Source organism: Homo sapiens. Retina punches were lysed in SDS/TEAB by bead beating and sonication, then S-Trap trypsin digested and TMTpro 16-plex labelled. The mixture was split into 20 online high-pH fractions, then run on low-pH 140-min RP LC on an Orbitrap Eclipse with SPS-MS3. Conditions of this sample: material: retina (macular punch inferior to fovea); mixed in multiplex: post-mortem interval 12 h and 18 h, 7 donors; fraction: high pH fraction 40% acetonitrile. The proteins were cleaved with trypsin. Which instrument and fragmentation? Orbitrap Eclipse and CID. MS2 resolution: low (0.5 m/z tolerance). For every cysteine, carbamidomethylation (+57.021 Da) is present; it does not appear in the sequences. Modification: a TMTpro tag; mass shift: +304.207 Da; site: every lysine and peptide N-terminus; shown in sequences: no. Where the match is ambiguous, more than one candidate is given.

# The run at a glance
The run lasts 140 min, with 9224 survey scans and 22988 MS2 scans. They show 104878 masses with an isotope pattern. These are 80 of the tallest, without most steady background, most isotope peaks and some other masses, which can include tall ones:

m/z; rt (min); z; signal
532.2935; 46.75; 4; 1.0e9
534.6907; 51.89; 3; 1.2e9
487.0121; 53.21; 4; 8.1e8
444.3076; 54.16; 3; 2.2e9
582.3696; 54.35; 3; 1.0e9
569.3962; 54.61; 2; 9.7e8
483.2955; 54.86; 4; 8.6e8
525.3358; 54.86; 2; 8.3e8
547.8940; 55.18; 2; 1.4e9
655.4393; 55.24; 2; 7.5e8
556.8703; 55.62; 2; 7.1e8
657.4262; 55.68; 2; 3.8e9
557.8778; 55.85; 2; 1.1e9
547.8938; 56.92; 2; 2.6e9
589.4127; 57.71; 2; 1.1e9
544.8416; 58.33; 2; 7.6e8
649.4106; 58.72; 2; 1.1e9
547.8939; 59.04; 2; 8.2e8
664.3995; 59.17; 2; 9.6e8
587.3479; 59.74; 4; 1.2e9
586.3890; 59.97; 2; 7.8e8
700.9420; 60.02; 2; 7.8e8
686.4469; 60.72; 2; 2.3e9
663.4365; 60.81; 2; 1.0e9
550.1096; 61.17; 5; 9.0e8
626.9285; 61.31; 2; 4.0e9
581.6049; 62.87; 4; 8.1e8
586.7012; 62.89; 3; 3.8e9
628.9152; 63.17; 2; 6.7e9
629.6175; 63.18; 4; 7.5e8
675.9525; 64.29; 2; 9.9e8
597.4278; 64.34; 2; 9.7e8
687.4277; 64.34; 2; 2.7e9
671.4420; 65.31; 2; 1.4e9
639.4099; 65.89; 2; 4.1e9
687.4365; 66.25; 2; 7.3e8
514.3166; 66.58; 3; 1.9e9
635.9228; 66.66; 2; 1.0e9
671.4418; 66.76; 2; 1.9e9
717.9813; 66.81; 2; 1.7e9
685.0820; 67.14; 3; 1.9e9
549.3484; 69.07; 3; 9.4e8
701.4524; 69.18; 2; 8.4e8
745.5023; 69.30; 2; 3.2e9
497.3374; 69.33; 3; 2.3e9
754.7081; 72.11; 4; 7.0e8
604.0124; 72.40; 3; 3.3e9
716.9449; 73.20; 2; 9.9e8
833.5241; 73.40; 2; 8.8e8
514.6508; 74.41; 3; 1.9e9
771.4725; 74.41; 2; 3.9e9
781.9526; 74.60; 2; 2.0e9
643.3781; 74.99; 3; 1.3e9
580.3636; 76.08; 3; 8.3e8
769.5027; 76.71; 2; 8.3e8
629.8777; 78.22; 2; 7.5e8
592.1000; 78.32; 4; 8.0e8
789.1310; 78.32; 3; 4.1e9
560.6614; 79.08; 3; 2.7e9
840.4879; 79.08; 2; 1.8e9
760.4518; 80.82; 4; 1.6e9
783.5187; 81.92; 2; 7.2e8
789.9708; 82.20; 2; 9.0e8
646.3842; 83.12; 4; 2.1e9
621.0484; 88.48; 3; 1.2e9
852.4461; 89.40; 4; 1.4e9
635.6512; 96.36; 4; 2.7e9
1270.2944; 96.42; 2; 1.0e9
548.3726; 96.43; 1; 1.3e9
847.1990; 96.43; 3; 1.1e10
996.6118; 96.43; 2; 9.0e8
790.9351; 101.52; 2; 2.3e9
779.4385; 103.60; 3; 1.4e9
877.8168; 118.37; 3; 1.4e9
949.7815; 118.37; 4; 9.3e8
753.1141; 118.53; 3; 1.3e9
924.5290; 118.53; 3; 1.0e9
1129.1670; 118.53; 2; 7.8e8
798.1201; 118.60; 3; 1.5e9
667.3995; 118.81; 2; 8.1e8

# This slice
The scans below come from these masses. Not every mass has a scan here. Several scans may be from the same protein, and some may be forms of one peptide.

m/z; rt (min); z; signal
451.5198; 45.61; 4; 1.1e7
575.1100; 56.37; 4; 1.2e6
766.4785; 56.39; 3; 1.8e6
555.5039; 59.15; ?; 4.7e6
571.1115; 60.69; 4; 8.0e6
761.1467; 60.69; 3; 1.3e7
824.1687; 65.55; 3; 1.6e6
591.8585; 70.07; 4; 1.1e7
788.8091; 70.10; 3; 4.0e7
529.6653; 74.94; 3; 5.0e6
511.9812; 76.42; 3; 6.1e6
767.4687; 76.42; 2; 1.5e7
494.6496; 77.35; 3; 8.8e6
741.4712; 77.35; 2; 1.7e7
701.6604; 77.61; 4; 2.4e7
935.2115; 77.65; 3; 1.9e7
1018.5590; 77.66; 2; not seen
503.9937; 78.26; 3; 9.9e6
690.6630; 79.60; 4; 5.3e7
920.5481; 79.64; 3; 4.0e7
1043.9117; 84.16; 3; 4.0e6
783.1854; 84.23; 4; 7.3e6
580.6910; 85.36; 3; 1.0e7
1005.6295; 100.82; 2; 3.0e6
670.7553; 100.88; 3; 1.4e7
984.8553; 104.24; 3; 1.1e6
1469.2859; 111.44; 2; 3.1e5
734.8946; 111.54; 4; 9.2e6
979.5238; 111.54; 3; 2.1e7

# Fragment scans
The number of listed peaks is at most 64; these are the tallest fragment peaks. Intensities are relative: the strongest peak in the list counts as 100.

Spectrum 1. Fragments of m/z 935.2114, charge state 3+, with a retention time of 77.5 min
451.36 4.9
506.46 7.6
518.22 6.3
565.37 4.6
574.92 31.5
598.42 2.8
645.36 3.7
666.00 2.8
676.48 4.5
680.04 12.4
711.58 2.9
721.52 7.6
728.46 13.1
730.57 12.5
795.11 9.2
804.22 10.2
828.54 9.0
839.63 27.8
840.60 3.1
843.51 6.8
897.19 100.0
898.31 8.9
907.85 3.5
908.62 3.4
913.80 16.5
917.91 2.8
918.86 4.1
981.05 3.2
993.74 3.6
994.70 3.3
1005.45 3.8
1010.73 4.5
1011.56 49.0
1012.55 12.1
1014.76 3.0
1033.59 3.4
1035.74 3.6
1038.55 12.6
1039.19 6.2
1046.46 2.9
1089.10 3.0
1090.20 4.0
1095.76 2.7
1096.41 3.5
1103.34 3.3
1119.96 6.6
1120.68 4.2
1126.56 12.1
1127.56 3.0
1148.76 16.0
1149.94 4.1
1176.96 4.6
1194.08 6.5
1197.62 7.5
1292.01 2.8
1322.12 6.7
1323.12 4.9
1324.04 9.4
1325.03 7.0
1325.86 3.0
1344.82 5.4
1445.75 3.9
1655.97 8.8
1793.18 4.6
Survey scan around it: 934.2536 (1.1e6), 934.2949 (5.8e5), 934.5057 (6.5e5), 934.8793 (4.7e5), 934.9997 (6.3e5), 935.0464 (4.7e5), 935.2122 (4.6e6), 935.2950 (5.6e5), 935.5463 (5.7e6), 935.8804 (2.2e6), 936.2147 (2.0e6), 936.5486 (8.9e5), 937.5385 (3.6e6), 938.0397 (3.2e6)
Match: KQGLLPLTFADPADYNK
Match confidence: 99%
Close rivals: none
Peaks accounted for: 451.36 y1 | 506.46 y6^2 | 565.37 y2 | 574.92 b5^2 | 680.04 b7^2 | 721.52 b8-H2O^2 | 728.46 y3 | 730.57 b8^2 | 795.11 b9-H2O^2 | 804.22 b9^2 | 828.54 y12^2 | 839.63 b10^2 | 843.51 y4 | 897.19 b11^2 | 981.05 b13^2 | 1011.56 y6 | 1012.55 y6 isotope | 1035.74 b4 | 1038.55 b14^2 | 1126.56 y7 | 1127.56 y7 isotope | 1148.76 b5 | 1149.94 b5 isotope | 1197.62 y8 | 1344.82 y9 | 1445.75 y10 | 1655.97 y12 | 1793.18 b11

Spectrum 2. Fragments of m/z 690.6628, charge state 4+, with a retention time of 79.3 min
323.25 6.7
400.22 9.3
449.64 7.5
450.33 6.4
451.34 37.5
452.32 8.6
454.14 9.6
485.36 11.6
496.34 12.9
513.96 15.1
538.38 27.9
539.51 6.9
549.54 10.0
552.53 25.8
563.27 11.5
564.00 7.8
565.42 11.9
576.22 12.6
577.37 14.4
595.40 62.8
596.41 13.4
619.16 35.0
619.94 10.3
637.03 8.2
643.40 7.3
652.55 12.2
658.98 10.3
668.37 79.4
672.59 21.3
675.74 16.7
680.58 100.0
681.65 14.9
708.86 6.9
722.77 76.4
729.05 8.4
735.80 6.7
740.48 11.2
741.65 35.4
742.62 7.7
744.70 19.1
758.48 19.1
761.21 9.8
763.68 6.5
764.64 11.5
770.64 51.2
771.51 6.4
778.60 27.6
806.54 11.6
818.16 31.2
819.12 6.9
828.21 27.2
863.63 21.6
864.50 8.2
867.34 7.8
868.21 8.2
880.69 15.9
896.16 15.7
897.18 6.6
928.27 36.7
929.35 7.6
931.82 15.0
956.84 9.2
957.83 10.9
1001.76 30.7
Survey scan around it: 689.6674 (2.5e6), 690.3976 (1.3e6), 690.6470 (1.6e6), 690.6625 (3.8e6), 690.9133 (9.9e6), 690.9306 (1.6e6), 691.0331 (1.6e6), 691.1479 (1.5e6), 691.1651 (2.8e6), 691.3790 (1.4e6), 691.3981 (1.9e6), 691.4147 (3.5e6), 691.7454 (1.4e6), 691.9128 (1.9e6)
Match: LAPNNLKPVVAEFYGSK
Match confidence: 99%
Close rivals: none
Peaks accounted for: 451.34 y1 | 452.32 y1 isotope | 538.38 y2 | 539.51 y2 isotope | 577.37 y3-H2O | 595.40 y3 | 596.41 y3 isotope | 652.55 y9^2 | 680.58 b7^2 | 729.05 b8^2 | 740.48 y4-H2O | 758.48 y4 | 778.60 b9^2 | 828.21 b10^2 | 863.63 b11^2 | 928.27 b12^2 | 1001.76 b13^2

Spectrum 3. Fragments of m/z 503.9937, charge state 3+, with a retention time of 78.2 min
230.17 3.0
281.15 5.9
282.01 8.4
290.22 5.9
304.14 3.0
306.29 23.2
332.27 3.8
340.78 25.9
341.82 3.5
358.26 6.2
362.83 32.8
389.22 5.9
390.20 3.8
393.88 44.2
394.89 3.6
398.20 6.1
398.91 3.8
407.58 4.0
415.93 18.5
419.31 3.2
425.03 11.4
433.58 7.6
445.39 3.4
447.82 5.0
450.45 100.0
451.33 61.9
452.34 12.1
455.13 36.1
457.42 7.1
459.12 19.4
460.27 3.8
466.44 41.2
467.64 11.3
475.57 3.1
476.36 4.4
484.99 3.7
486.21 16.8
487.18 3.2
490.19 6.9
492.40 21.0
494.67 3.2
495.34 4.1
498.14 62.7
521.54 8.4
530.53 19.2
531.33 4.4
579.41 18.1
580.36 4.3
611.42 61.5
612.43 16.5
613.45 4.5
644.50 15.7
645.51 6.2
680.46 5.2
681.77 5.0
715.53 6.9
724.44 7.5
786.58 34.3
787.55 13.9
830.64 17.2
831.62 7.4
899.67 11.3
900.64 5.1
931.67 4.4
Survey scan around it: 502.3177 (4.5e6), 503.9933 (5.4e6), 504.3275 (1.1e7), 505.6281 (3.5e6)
Match: LIALAICK
Match confidence: 80%
Close rivals: LLLWTQK, 15%
Peaks accounted for, assuming the first: 306.29 y2^2 | 362.83 y3^2 | 393.88 b5^2 | 450.45 b6^2 | 455.13 y5^2 | 498.14 precursor-H2O^3 | 521.54 b7-H2O^2 | 530.53 b7^2 | 611.42 y2 | 612.43 y2 isotope | 715.53 b4 | 724.44 y3 | 786.58 b5 | 787.55 b5 isotope | 899.67 b6 | 900.64 b6 isotope

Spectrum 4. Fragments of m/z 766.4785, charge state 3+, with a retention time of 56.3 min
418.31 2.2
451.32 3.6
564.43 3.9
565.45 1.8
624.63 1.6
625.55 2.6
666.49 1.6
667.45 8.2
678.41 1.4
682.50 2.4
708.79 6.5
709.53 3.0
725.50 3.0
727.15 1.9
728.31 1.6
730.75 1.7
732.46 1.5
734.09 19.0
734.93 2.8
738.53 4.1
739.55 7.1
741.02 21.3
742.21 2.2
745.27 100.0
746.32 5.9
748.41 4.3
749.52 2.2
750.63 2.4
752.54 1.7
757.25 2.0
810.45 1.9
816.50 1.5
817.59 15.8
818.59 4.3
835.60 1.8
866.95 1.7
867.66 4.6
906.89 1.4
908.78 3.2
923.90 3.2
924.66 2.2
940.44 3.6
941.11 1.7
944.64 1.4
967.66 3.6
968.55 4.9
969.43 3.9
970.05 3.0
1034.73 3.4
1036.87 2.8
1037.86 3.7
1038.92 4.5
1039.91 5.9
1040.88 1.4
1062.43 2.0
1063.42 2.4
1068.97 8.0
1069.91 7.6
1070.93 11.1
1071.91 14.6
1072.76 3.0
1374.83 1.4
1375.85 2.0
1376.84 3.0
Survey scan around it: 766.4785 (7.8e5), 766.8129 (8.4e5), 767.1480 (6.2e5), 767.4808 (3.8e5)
Match: IM[Oxidation]IANANKPGVLK
Match confidence: 99%
Close rivals: none
Peaks accounted for: 418.31 b1 | 451.32 y1 | 564.43 y2 | 625.55 y6^2 | 682.50 y7^2 | 741.02 b8^2 | 817.59 y5 | 818.59 y5 isotope

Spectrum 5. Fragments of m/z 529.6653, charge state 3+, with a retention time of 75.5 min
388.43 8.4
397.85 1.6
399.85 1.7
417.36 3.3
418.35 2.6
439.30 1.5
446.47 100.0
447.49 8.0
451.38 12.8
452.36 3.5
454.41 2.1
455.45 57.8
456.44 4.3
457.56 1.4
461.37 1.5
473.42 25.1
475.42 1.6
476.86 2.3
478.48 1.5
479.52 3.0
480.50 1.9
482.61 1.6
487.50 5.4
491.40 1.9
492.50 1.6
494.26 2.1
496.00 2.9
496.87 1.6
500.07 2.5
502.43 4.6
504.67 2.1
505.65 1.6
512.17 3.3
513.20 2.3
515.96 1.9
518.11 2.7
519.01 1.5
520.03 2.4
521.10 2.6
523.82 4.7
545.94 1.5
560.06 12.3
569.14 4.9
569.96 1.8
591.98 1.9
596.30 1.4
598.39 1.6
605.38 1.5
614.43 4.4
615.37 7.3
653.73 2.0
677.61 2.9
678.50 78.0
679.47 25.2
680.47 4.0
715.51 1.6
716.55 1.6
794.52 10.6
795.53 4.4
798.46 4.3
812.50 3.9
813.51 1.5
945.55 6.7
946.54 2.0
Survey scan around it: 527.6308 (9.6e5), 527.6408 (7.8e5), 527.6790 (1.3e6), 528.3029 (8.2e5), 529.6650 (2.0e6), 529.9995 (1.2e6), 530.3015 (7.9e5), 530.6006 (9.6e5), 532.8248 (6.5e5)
Match: LLFPPTYK
Match confidence: 99%
Close rivals: none
Peaks accounted for: 388.43 b4^2 | 446.47 y5-H2O^2 | 451.38 y1 | 452.36 y1 isotope | 455.45 y5^2 | 487.50 b6^2 | 560.06 b7-H2O^2 | 614.43 y2 | 678.50 b3 | 679.47 b3 isotope | 794.52 y4-H2O | 795.53 y4-H2O isotope | 812.50 y4 | 813.51 y4 isotope

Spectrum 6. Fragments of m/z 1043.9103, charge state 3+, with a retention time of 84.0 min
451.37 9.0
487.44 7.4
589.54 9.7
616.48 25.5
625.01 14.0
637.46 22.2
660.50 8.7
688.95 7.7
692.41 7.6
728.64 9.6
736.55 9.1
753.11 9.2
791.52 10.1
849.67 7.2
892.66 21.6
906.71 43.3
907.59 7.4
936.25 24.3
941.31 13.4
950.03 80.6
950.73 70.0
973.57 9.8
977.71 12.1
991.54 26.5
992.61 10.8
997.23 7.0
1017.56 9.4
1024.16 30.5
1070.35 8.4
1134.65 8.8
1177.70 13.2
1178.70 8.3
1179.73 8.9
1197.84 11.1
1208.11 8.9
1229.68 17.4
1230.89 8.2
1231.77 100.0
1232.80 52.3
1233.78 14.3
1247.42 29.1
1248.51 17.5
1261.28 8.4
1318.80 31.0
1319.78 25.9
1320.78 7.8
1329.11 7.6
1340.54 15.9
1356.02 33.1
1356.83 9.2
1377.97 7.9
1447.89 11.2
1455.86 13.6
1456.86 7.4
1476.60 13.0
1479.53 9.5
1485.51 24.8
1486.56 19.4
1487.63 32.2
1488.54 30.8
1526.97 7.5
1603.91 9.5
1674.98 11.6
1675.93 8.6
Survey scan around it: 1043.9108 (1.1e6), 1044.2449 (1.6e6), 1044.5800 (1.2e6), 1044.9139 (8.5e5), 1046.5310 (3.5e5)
Match: AGQMVTVWAAGAGVAHSPPSTLVWK
Match confidence: 99%
Close rivals: none
Peaks accounted for: 451.37 y1 | 589.54 b8^2 | 616.48 y8^2 | 625.01 b9^2 | 637.46 y2 | 688.95 b11^2 | 692.41 b4 | 728.64 y10^2 | 736.55 y3 | 753.11 b13^2 | 791.52 b5 | 849.67 y4 | 892.66 b6 | 906.71 b16^2 | 950.03 b17^2 | 950.73 y5 | 973.57 b7-H2O | 991.54 b7 | 992.61 b7 isotope | 1070.35 y18^2 | 1134.65 y7 | 1177.70 b8 | 1178.70 b8 isotope | 1197.84 b22^2 | 1231.77 y8 | 1232.80 y8 isotope | 1247.42 b23^2 | 1318.80 y9 | 1340.54 b24^2 or y23-H2O^2 | 1377.97 y24^2 | 1447.89 b12 | 1455.86 y10 | 1456.86 y10 isotope | 1526.97 y11 | 1603.91 b14 | 1674.98 b15 | 1675.93 b15 isotope

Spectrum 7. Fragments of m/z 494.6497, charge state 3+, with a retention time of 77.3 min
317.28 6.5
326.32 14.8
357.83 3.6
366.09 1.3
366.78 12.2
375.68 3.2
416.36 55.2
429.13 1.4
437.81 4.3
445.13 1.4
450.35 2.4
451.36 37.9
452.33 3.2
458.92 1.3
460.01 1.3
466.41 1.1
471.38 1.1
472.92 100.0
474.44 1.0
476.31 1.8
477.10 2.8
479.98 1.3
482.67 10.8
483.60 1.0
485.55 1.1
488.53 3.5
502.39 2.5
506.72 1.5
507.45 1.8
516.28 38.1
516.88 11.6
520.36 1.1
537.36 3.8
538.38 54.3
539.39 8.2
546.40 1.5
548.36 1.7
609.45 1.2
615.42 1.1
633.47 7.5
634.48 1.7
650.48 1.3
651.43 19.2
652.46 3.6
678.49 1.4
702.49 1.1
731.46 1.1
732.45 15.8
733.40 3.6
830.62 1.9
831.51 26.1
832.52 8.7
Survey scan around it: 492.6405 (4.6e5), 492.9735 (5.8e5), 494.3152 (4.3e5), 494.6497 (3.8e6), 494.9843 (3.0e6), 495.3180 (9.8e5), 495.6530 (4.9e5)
Match: LAGWVLSK
Match confidence: 99%
Close rivals: none
Peaks accounted for: 326.32 y3^2 | 357.83 b4-H2O^2 | 366.78 b4^2 or y4-H2O^2 | 375.68 y4^2 | 416.36 b5^2 | 451.36 y1 | 452.33 y1 isotope | 472.92 b6^2 | 516.28 b7^2 | 538.38 y2 | 539.39 y2 isotope | 633.47 y3-H2O | 634.48 y3-H2O isotope | 651.43 y3 | 652.46 y3 isotope | 732.45 b4 | 733.40 b4 isotope | 831.51 b5 | 832.52 b5 isotope

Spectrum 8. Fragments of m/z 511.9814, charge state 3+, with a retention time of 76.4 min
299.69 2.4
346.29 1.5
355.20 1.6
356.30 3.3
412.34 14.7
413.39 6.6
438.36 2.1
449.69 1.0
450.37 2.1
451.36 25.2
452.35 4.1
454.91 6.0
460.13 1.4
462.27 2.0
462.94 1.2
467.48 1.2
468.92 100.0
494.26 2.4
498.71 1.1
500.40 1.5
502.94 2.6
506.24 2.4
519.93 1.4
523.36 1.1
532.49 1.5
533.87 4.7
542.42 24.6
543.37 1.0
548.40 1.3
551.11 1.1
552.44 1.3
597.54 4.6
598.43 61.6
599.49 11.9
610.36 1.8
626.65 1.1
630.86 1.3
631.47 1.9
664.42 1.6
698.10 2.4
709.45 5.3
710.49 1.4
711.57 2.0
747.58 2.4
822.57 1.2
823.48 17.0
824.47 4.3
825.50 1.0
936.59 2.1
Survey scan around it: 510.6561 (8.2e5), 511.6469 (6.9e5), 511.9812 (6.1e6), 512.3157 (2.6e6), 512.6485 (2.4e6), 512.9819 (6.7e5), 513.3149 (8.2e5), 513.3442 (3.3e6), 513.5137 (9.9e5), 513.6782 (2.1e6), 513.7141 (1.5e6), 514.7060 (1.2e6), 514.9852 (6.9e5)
Match: AFSVNIFK
Match confidence: 99%
Close rivals: none
Peaks accounted for: 299.69 y2^2 | 356.30 y3^2 | 412.34 b5^2 | 451.36 y1 | 452.35 y1 isotope | 468.92 b6^2 | 542.42 b7^2 | 598.43 y2 | 599.49 y2 isotope | 709.45 b4 | 710.49 b4 isotope | 823.48 b5 | 824.47 b5 isotope | 936.59 b6

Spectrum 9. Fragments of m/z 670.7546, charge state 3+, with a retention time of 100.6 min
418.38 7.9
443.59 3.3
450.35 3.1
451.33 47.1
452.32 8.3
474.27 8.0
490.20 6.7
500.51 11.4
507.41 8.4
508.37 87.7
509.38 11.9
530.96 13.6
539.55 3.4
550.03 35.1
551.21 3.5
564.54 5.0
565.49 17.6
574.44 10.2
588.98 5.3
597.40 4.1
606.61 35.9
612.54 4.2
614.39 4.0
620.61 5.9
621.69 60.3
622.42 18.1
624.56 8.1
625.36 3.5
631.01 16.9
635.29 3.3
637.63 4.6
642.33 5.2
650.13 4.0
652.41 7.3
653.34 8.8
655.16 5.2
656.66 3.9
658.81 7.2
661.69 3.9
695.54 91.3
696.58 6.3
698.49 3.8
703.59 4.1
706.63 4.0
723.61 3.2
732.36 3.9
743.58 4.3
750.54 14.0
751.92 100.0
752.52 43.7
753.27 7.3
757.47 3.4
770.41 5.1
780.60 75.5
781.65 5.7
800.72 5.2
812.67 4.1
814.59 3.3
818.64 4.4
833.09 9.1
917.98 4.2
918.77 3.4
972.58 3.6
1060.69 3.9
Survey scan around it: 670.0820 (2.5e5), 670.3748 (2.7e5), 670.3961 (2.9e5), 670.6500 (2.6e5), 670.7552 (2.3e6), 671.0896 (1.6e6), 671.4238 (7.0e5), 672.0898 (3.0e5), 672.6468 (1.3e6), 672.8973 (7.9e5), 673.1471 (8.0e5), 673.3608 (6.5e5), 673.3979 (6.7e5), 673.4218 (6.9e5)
Match: IPGIYVLSLEIGK
Match confidence: 99%
Close rivals: none
Peaks accounted for: 418.38 b1 | 451.33 y1 | 452.32 y1 isotope | 474.27 b6^2 | 508.37 y2 | 509.38 y2 isotope | 530.96 b7^2 | 565.49 b8-H2O^2 | 574.44 b8^2 | 631.01 b9^2 | 695.54 b10^2 | 750.54 y4 | 751.92 b11^2 | 780.60 b12^2 | 1060.69 b7

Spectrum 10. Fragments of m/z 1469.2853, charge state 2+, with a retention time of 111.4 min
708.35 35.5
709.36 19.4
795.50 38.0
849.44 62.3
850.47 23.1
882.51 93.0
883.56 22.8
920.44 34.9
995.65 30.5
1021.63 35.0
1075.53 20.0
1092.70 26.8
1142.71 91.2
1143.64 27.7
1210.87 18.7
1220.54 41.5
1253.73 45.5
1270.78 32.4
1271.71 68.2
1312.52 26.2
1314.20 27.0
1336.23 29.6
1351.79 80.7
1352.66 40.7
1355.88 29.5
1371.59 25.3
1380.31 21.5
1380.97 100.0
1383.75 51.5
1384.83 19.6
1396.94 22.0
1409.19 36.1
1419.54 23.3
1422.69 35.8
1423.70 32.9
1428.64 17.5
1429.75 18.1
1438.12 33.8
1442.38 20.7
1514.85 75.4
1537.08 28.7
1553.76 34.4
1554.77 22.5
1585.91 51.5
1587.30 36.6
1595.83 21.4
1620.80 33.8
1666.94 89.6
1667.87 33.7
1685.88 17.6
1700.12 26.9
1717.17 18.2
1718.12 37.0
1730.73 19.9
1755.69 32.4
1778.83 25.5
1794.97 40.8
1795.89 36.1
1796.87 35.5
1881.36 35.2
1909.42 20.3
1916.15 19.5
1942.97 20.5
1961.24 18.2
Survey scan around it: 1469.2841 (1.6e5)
Match: VAMQDATAQMAMLQFISSGLSK selected as M+1
Match confidence: 99%
Close rivals: none
Peaks accounted for: 708.35 y4 | 709.36 y4 isotope | 795.50 y5 | 849.44 b5 | 850.47 b5 isotope | 882.51 y6 | 883.56 y6 isotope | 920.44 b6 | 995.65 y7 | 1021.63 b7 | 1075.53 b8-NH3 | 1092.70 b8 | 1142.71 y8 | 1143.64 y8 isotope | 1220.54 b9 | 1270.78 y9 | 1351.79 b10 | 1352.66 b10 isotope | 1383.75 y10 | 1384.83 y10 isotope | 1422.69 b11 | 1423.70 b11 isotope | 1514.85 y11 | 1553.76 b12 | 1554.77 b12 isotope | 1585.91 y12 | 1666.94 b13 | 1667.87 b13 isotope | 1794.97 b14 | 1795.89 b14 isotope | 1916.15 y15

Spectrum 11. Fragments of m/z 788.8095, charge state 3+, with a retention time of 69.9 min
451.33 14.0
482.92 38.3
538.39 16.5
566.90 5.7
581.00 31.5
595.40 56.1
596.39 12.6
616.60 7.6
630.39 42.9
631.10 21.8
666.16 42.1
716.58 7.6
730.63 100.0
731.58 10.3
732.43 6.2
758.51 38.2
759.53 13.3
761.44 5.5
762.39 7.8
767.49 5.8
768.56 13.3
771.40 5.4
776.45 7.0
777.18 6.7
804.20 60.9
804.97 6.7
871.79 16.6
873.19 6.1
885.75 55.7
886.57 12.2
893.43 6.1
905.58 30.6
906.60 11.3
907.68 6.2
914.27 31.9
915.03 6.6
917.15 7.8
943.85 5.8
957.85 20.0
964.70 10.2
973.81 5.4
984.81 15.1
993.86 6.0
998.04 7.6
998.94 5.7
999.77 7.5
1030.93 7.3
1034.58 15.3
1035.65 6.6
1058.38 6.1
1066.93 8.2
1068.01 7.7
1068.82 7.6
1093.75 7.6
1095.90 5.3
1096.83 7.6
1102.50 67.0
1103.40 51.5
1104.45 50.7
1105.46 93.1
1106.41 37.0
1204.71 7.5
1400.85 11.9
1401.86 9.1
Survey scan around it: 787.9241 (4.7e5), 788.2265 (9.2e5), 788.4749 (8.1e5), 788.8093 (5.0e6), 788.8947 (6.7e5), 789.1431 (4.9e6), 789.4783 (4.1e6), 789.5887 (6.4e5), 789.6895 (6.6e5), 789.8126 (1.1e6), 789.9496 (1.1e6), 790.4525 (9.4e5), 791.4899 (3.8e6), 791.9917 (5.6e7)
Against scan 2, the neutral mass is about 395.22 Da lighter. The peaks in common include scan 2's y1, y2, y3 and y4. Shifted by that mass, divided by the ion's charge: scan 2's b7^2 to 482.92 (b3^2 here), b9^2 to 581.00 (b5^2 here), b10^2 to 630.39 (b6^2 here), b11^2 to 666.16 (b7^2 here), b12^2 to 730.63 (b8^2 here).
Match: NLKPVVAEFYGSK
Match confidence: 99%
Close rivals: none
Peaks accounted for: 451.33 y1 | 482.92 b3^2 | 538.39 y2 | 581.00 b5^2 | 595.40 y3 | 596.39 y3 isotope | 630.39 b6^2 | 666.16 b7^2 | 730.63 b8^2 | 758.51 y4 | 759.53 y4 isotope | 804.20 b9^2 | 885.75 b10^2 | 905.58 y5 | 906.60 y5 isotope | 914.27 b11^2 | 917.15 y11^2 | 957.85 b12^2 | 964.70 b3 | 973.81 y12^2 | 1034.58 y6 | 1035.65 y6 isotope | 1204.71 y8 | 1400.85 y10 | 1401.86 y10 isotope

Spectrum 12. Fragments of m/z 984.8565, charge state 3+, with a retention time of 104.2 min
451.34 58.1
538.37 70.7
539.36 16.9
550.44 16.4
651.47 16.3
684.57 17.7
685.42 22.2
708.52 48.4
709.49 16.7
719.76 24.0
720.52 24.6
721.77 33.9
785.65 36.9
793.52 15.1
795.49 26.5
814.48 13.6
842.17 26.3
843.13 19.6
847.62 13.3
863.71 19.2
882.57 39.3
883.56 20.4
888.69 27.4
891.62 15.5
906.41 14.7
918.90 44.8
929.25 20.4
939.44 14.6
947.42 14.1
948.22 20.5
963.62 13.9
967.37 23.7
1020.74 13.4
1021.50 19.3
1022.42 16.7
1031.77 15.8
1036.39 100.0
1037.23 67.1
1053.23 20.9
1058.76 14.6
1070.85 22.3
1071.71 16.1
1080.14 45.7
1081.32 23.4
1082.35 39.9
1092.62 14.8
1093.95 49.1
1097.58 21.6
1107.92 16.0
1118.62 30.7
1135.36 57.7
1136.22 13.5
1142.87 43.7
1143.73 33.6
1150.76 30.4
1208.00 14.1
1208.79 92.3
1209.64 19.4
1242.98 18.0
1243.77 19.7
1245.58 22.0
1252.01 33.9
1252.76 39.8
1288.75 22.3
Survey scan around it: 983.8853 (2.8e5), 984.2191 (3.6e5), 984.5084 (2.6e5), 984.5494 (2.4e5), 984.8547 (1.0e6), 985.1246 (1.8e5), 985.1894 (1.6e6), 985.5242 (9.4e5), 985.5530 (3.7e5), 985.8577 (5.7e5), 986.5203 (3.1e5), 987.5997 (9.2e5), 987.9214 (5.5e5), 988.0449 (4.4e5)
Match: VAMQDATAQM[Oxidation]AMLQFISSGLSK
Match confidence: 65%
Close rivals: VAM[Oxidation]QDATAQMAMLQFISSGLSK, 15%; VAMQDATAQMAM[Oxidation]LQFISSGLSK, 5%
Peaks accounted for, assuming the first: 451.34 y1 | 538.37 y2 | 539.36 y2 isotope | 651.47 y3 | 708.52 y4 | 709.49 y4 isotope | 785.65 b12^2 | 793.52 y12^2 | 795.49 y5 | 842.17 b13^2 | 882.57 y6 | 883.56 y6 isotope | 1021.50 b7 | 1036.39 b16^2 | 1092.62 b8 | 1142.87 y8 or b19-H2O^2 | 1252.01 b21^2

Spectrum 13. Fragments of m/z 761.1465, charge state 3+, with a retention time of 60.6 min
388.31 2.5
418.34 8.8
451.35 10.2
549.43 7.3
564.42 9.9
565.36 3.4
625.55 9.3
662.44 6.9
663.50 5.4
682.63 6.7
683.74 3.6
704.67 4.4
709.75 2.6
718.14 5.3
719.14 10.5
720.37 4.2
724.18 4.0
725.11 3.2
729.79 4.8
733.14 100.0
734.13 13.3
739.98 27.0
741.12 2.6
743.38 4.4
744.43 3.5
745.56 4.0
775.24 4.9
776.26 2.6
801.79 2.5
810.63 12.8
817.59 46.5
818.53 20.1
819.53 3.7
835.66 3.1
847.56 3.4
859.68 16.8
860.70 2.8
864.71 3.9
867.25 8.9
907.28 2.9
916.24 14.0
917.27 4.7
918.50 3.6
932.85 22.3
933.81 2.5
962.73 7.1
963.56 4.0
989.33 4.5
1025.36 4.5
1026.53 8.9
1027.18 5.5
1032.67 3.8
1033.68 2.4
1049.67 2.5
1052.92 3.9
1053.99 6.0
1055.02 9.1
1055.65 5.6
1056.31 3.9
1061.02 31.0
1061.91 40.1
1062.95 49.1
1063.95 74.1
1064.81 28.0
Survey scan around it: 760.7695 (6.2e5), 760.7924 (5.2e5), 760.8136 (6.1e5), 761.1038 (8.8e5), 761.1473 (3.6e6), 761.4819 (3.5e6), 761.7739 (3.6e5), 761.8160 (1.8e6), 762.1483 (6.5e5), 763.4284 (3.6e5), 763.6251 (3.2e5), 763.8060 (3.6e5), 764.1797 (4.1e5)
Against scan 4, this peptide measures about 16.00 Da lighter. Recurring here: scan 4's b1, y1, y2, y5, y6^2 and y7^2. Moved by the same mass, divided by the ion's charge: that scan's b8^2 to 733.14.
Match: IMIANANKPGVLK
Match confidence: 99%
Close rivals: none
Peaks accounted for: 418.34 b1 | 451.35 y1 | 549.43 b2 | 564.42 y2 | 565.36 y2 isotope | 625.55 y6^2 | 662.44 b3 | 682.63 y7^2 | 718.14 y8^2 | 733.14 b8^2 | 810.63 y10^2 | 817.59 y5 | 818.53 y5 isotope | 847.56 b5 | 859.68 b11^2 | 867.25 y11^2 | 916.24 b12^2 | 932.85 y12^2 | 1032.67 b7 | 1033.68 b7 isotope

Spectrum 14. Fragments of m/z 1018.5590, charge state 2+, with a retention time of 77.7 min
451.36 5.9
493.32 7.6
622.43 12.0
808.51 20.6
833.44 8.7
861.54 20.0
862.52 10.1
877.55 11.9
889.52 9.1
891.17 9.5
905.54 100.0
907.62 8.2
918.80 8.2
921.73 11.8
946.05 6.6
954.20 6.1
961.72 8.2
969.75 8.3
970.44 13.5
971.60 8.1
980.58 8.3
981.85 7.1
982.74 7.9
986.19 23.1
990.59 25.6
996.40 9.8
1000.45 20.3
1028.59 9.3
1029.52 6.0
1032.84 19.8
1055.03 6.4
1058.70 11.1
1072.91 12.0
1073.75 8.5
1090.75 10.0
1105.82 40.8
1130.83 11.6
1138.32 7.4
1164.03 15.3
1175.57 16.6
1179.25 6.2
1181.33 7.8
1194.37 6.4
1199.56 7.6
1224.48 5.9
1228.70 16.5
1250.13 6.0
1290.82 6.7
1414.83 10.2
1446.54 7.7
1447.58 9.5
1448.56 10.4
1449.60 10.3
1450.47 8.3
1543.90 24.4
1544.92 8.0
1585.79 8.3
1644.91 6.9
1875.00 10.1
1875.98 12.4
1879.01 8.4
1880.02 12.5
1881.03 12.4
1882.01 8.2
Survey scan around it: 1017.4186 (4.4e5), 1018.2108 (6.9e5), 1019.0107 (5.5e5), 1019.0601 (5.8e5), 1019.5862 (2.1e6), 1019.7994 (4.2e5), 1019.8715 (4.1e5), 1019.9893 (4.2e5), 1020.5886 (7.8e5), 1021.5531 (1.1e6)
Match: STPTGLFGYWGNK
Match confidence: 99%
Close rivals: none
Peaks accounted for: 451.36 y1 | 493.32 b2 | 622.43 y3 | 808.51 y4 | 861.54 b6 | 862.52 b6 isotope | 971.60 y5 | 980.58 a7 | 990.59 b7-H2O | 1028.59 y6 | 1029.52 y6 isotope | 1175.57 y7 | 1228.70 b9 | 1414.83 b10 | 1543.90 y11 | 1544.92 y11 isotope | 1585.79 b12 | 1644.91 y12

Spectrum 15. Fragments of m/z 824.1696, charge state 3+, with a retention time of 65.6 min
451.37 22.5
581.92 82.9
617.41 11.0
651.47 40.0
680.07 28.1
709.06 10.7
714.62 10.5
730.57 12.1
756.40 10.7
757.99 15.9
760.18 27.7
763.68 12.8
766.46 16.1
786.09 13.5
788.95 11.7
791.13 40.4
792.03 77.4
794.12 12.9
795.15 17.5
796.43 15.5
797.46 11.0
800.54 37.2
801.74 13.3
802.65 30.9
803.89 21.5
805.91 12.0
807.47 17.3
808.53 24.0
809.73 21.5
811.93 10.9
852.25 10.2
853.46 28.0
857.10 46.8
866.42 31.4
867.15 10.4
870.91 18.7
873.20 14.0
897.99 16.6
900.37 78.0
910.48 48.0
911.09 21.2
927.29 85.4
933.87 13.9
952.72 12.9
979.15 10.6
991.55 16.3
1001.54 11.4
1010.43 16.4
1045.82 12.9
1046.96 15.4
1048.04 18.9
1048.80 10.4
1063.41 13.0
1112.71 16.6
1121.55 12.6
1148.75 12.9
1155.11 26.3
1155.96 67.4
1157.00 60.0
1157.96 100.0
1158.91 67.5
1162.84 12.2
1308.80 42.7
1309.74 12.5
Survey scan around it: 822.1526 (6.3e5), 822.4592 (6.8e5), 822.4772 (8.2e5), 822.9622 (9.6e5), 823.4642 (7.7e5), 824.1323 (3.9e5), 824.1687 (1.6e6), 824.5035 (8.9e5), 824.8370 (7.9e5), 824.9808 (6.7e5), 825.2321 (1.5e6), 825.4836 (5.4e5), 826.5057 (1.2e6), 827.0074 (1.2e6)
Match: ALQLKPVCVSDSLK
Match confidence: 99%
Close rivals: none
Peaks accounted for: 451.37 y1 | 581.92 b5^2 | 617.41 b3 | 651.47 y3 | 680.07 b7^2 | 730.57 b4 | 760.18 b8^2 | 766.46 y4 | 800.54 b9-H2O^2 | 853.46 y5 | 870.91 y10^2 | 910.48 b11^2 | 927.29 y11^2 | 952.72 y6 | 991.55 y12^2 | 1048.04 y13^2 | 1112.71 y7 | 1162.84 b5 | 1308.80 y9 | 1309.74 y9 isotope

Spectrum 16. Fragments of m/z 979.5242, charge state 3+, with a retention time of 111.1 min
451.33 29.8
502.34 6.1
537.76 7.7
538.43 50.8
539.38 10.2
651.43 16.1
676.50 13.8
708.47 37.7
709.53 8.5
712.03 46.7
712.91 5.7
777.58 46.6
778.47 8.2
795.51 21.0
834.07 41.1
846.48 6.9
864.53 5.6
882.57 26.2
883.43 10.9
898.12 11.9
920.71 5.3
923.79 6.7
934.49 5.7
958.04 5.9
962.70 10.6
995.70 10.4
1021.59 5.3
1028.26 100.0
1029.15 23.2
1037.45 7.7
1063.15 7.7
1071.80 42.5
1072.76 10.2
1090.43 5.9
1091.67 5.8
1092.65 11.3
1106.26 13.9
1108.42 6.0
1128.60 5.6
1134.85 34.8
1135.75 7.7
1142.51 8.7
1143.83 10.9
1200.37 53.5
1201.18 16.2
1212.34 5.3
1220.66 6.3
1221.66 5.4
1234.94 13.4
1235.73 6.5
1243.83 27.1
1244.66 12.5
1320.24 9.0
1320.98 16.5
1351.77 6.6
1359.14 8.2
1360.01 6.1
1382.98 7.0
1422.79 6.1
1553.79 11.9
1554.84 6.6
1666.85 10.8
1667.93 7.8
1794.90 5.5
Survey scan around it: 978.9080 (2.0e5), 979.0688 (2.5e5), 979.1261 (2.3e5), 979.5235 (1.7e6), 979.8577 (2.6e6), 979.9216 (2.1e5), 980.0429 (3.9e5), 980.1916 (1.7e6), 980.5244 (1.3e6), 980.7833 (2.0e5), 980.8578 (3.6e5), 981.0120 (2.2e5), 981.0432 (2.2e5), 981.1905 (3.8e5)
Match: VAMQDATAQMAMLQFISSGLSK
Match confidence: 99%
Close rivals: none
Peaks accounted for: 451.33 y1 | 538.43 y2 | 539.38 y2 isotope | 651.43 y3 | 676.50 b10^2 | 708.47 y4 | 709.53 y4 isotope | 712.03 b11^2 | 777.58 b12^2 | 795.51 y5 | 834.07 b13^2 | 864.53 y6-H2O | 882.57 y6 | 883.43 y6 isotope | 898.12 b14^2 | 920.71 b6 | 962.70 b15-H2O^2 | 995.70 y7 | 1021.59 b7 | 1028.26 b16^2 | 1071.80 b17^2 | 1092.65 b8 | 1106.26 b18-H2O^2 | 1134.85 b19-H2O^2 | 1143.83 b19^2 | 1200.37 b20^2 | 1220.66 b9 | 1221.66 b9 isotope | 1234.94 b21-H2O^2 | 1243.83 b21^2 | 1351.77 b10 | 1422.79 b11 | 1553.79 b12 | 1554.84 b12 isotope | 1666.85 b13 | 1667.93 b13 isotope | 1794.90 b14

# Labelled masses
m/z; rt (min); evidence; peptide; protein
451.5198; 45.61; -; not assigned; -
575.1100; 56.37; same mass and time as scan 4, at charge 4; IM[Oxidation]IANANKPGVLK; CLGN
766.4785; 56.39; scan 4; IM[Oxidation]IANANKPGVLK; CLGN
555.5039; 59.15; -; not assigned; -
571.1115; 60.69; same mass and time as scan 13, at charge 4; IMIANANKPGVLK; CLGN
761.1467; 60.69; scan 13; IMIANANKPGVLK; CLGN
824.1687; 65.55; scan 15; ALQLKPVCVSDSLK; PLCB1
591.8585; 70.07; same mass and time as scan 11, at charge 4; NLKPVVAEFYGSK; TF
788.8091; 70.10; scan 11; NLKPVVAEFYGSK; TF
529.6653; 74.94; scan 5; LLFPPTYK; INPP5K
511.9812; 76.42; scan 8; AFSVNIFK; LAMP1
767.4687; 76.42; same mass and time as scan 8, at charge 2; AFSVNIFK; LAMP1
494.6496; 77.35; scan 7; LAGWVLSK; CLGN
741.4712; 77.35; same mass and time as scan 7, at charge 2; LAGWVLSK; CLGN
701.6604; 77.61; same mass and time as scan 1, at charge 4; KQGLLPLTFADPADYNK; ACO2
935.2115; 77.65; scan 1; KQGLLPLTFADPADYNK; ACO2
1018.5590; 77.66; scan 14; STPTGLFGYWGNK; INPP5K
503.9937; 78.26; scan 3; LIALAICK (uncertain); THOC2, if the peptide is right
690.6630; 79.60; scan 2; LAPNNLKPVVAEFYGSK; TF
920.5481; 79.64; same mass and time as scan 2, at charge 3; LAPNNLKPVVAEFYGSK; TF
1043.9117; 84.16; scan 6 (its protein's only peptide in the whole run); AGQMVTVWAAGAGVAHSPPSTLVWK; LMNB2 (rests on one peptide)
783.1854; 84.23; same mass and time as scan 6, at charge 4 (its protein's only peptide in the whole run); AGQMVTVWAAGAGVAHSPPSTLVWK; LMNB2 (rests on one peptide)
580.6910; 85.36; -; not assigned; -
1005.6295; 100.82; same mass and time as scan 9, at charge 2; IPGIYVLSLEIGK; PPT1
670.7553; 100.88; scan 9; IPGIYVLSLEIGK; PPT1
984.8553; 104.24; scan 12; VAMQDATAQM[Oxidation]AMLQFISSGLSK (site uncertain); ACO2
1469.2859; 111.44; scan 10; VAMQDATAQMAMLQFISSGLSK selected as M+1; ACO2
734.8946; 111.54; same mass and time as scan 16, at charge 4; VAMQDATAQMAMLQFISSGLSK; ACO2
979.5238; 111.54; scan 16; VAMQDATAQMAMLQFISSGLSK; ACO2

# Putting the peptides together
- Scans 1, 10, 12 and 16: 2 peptides of Aconitate hydratase, mitochondrial (ACO2, Q99798). These scans cover residues 96-117 and 701-717 of its 780 residues.
- Scans 2 and 11: 2 peptides of Serotransferrin (TF, P02787). These scans cover residues 91-107 of its 698 residues.
- Scans 4, 7 and 13: 2 peptides of Calmegin (CLGN, O14967). These scans cover residues 71-78 and 448-460 of its 610 residues.
- Scans 5 and 14: 2 peptides of Inositol polyphosphate 5-phosphatase K (INPP5K, Q9BT40). These scans cover residues 117-129 and 241-248 of its 448 residues.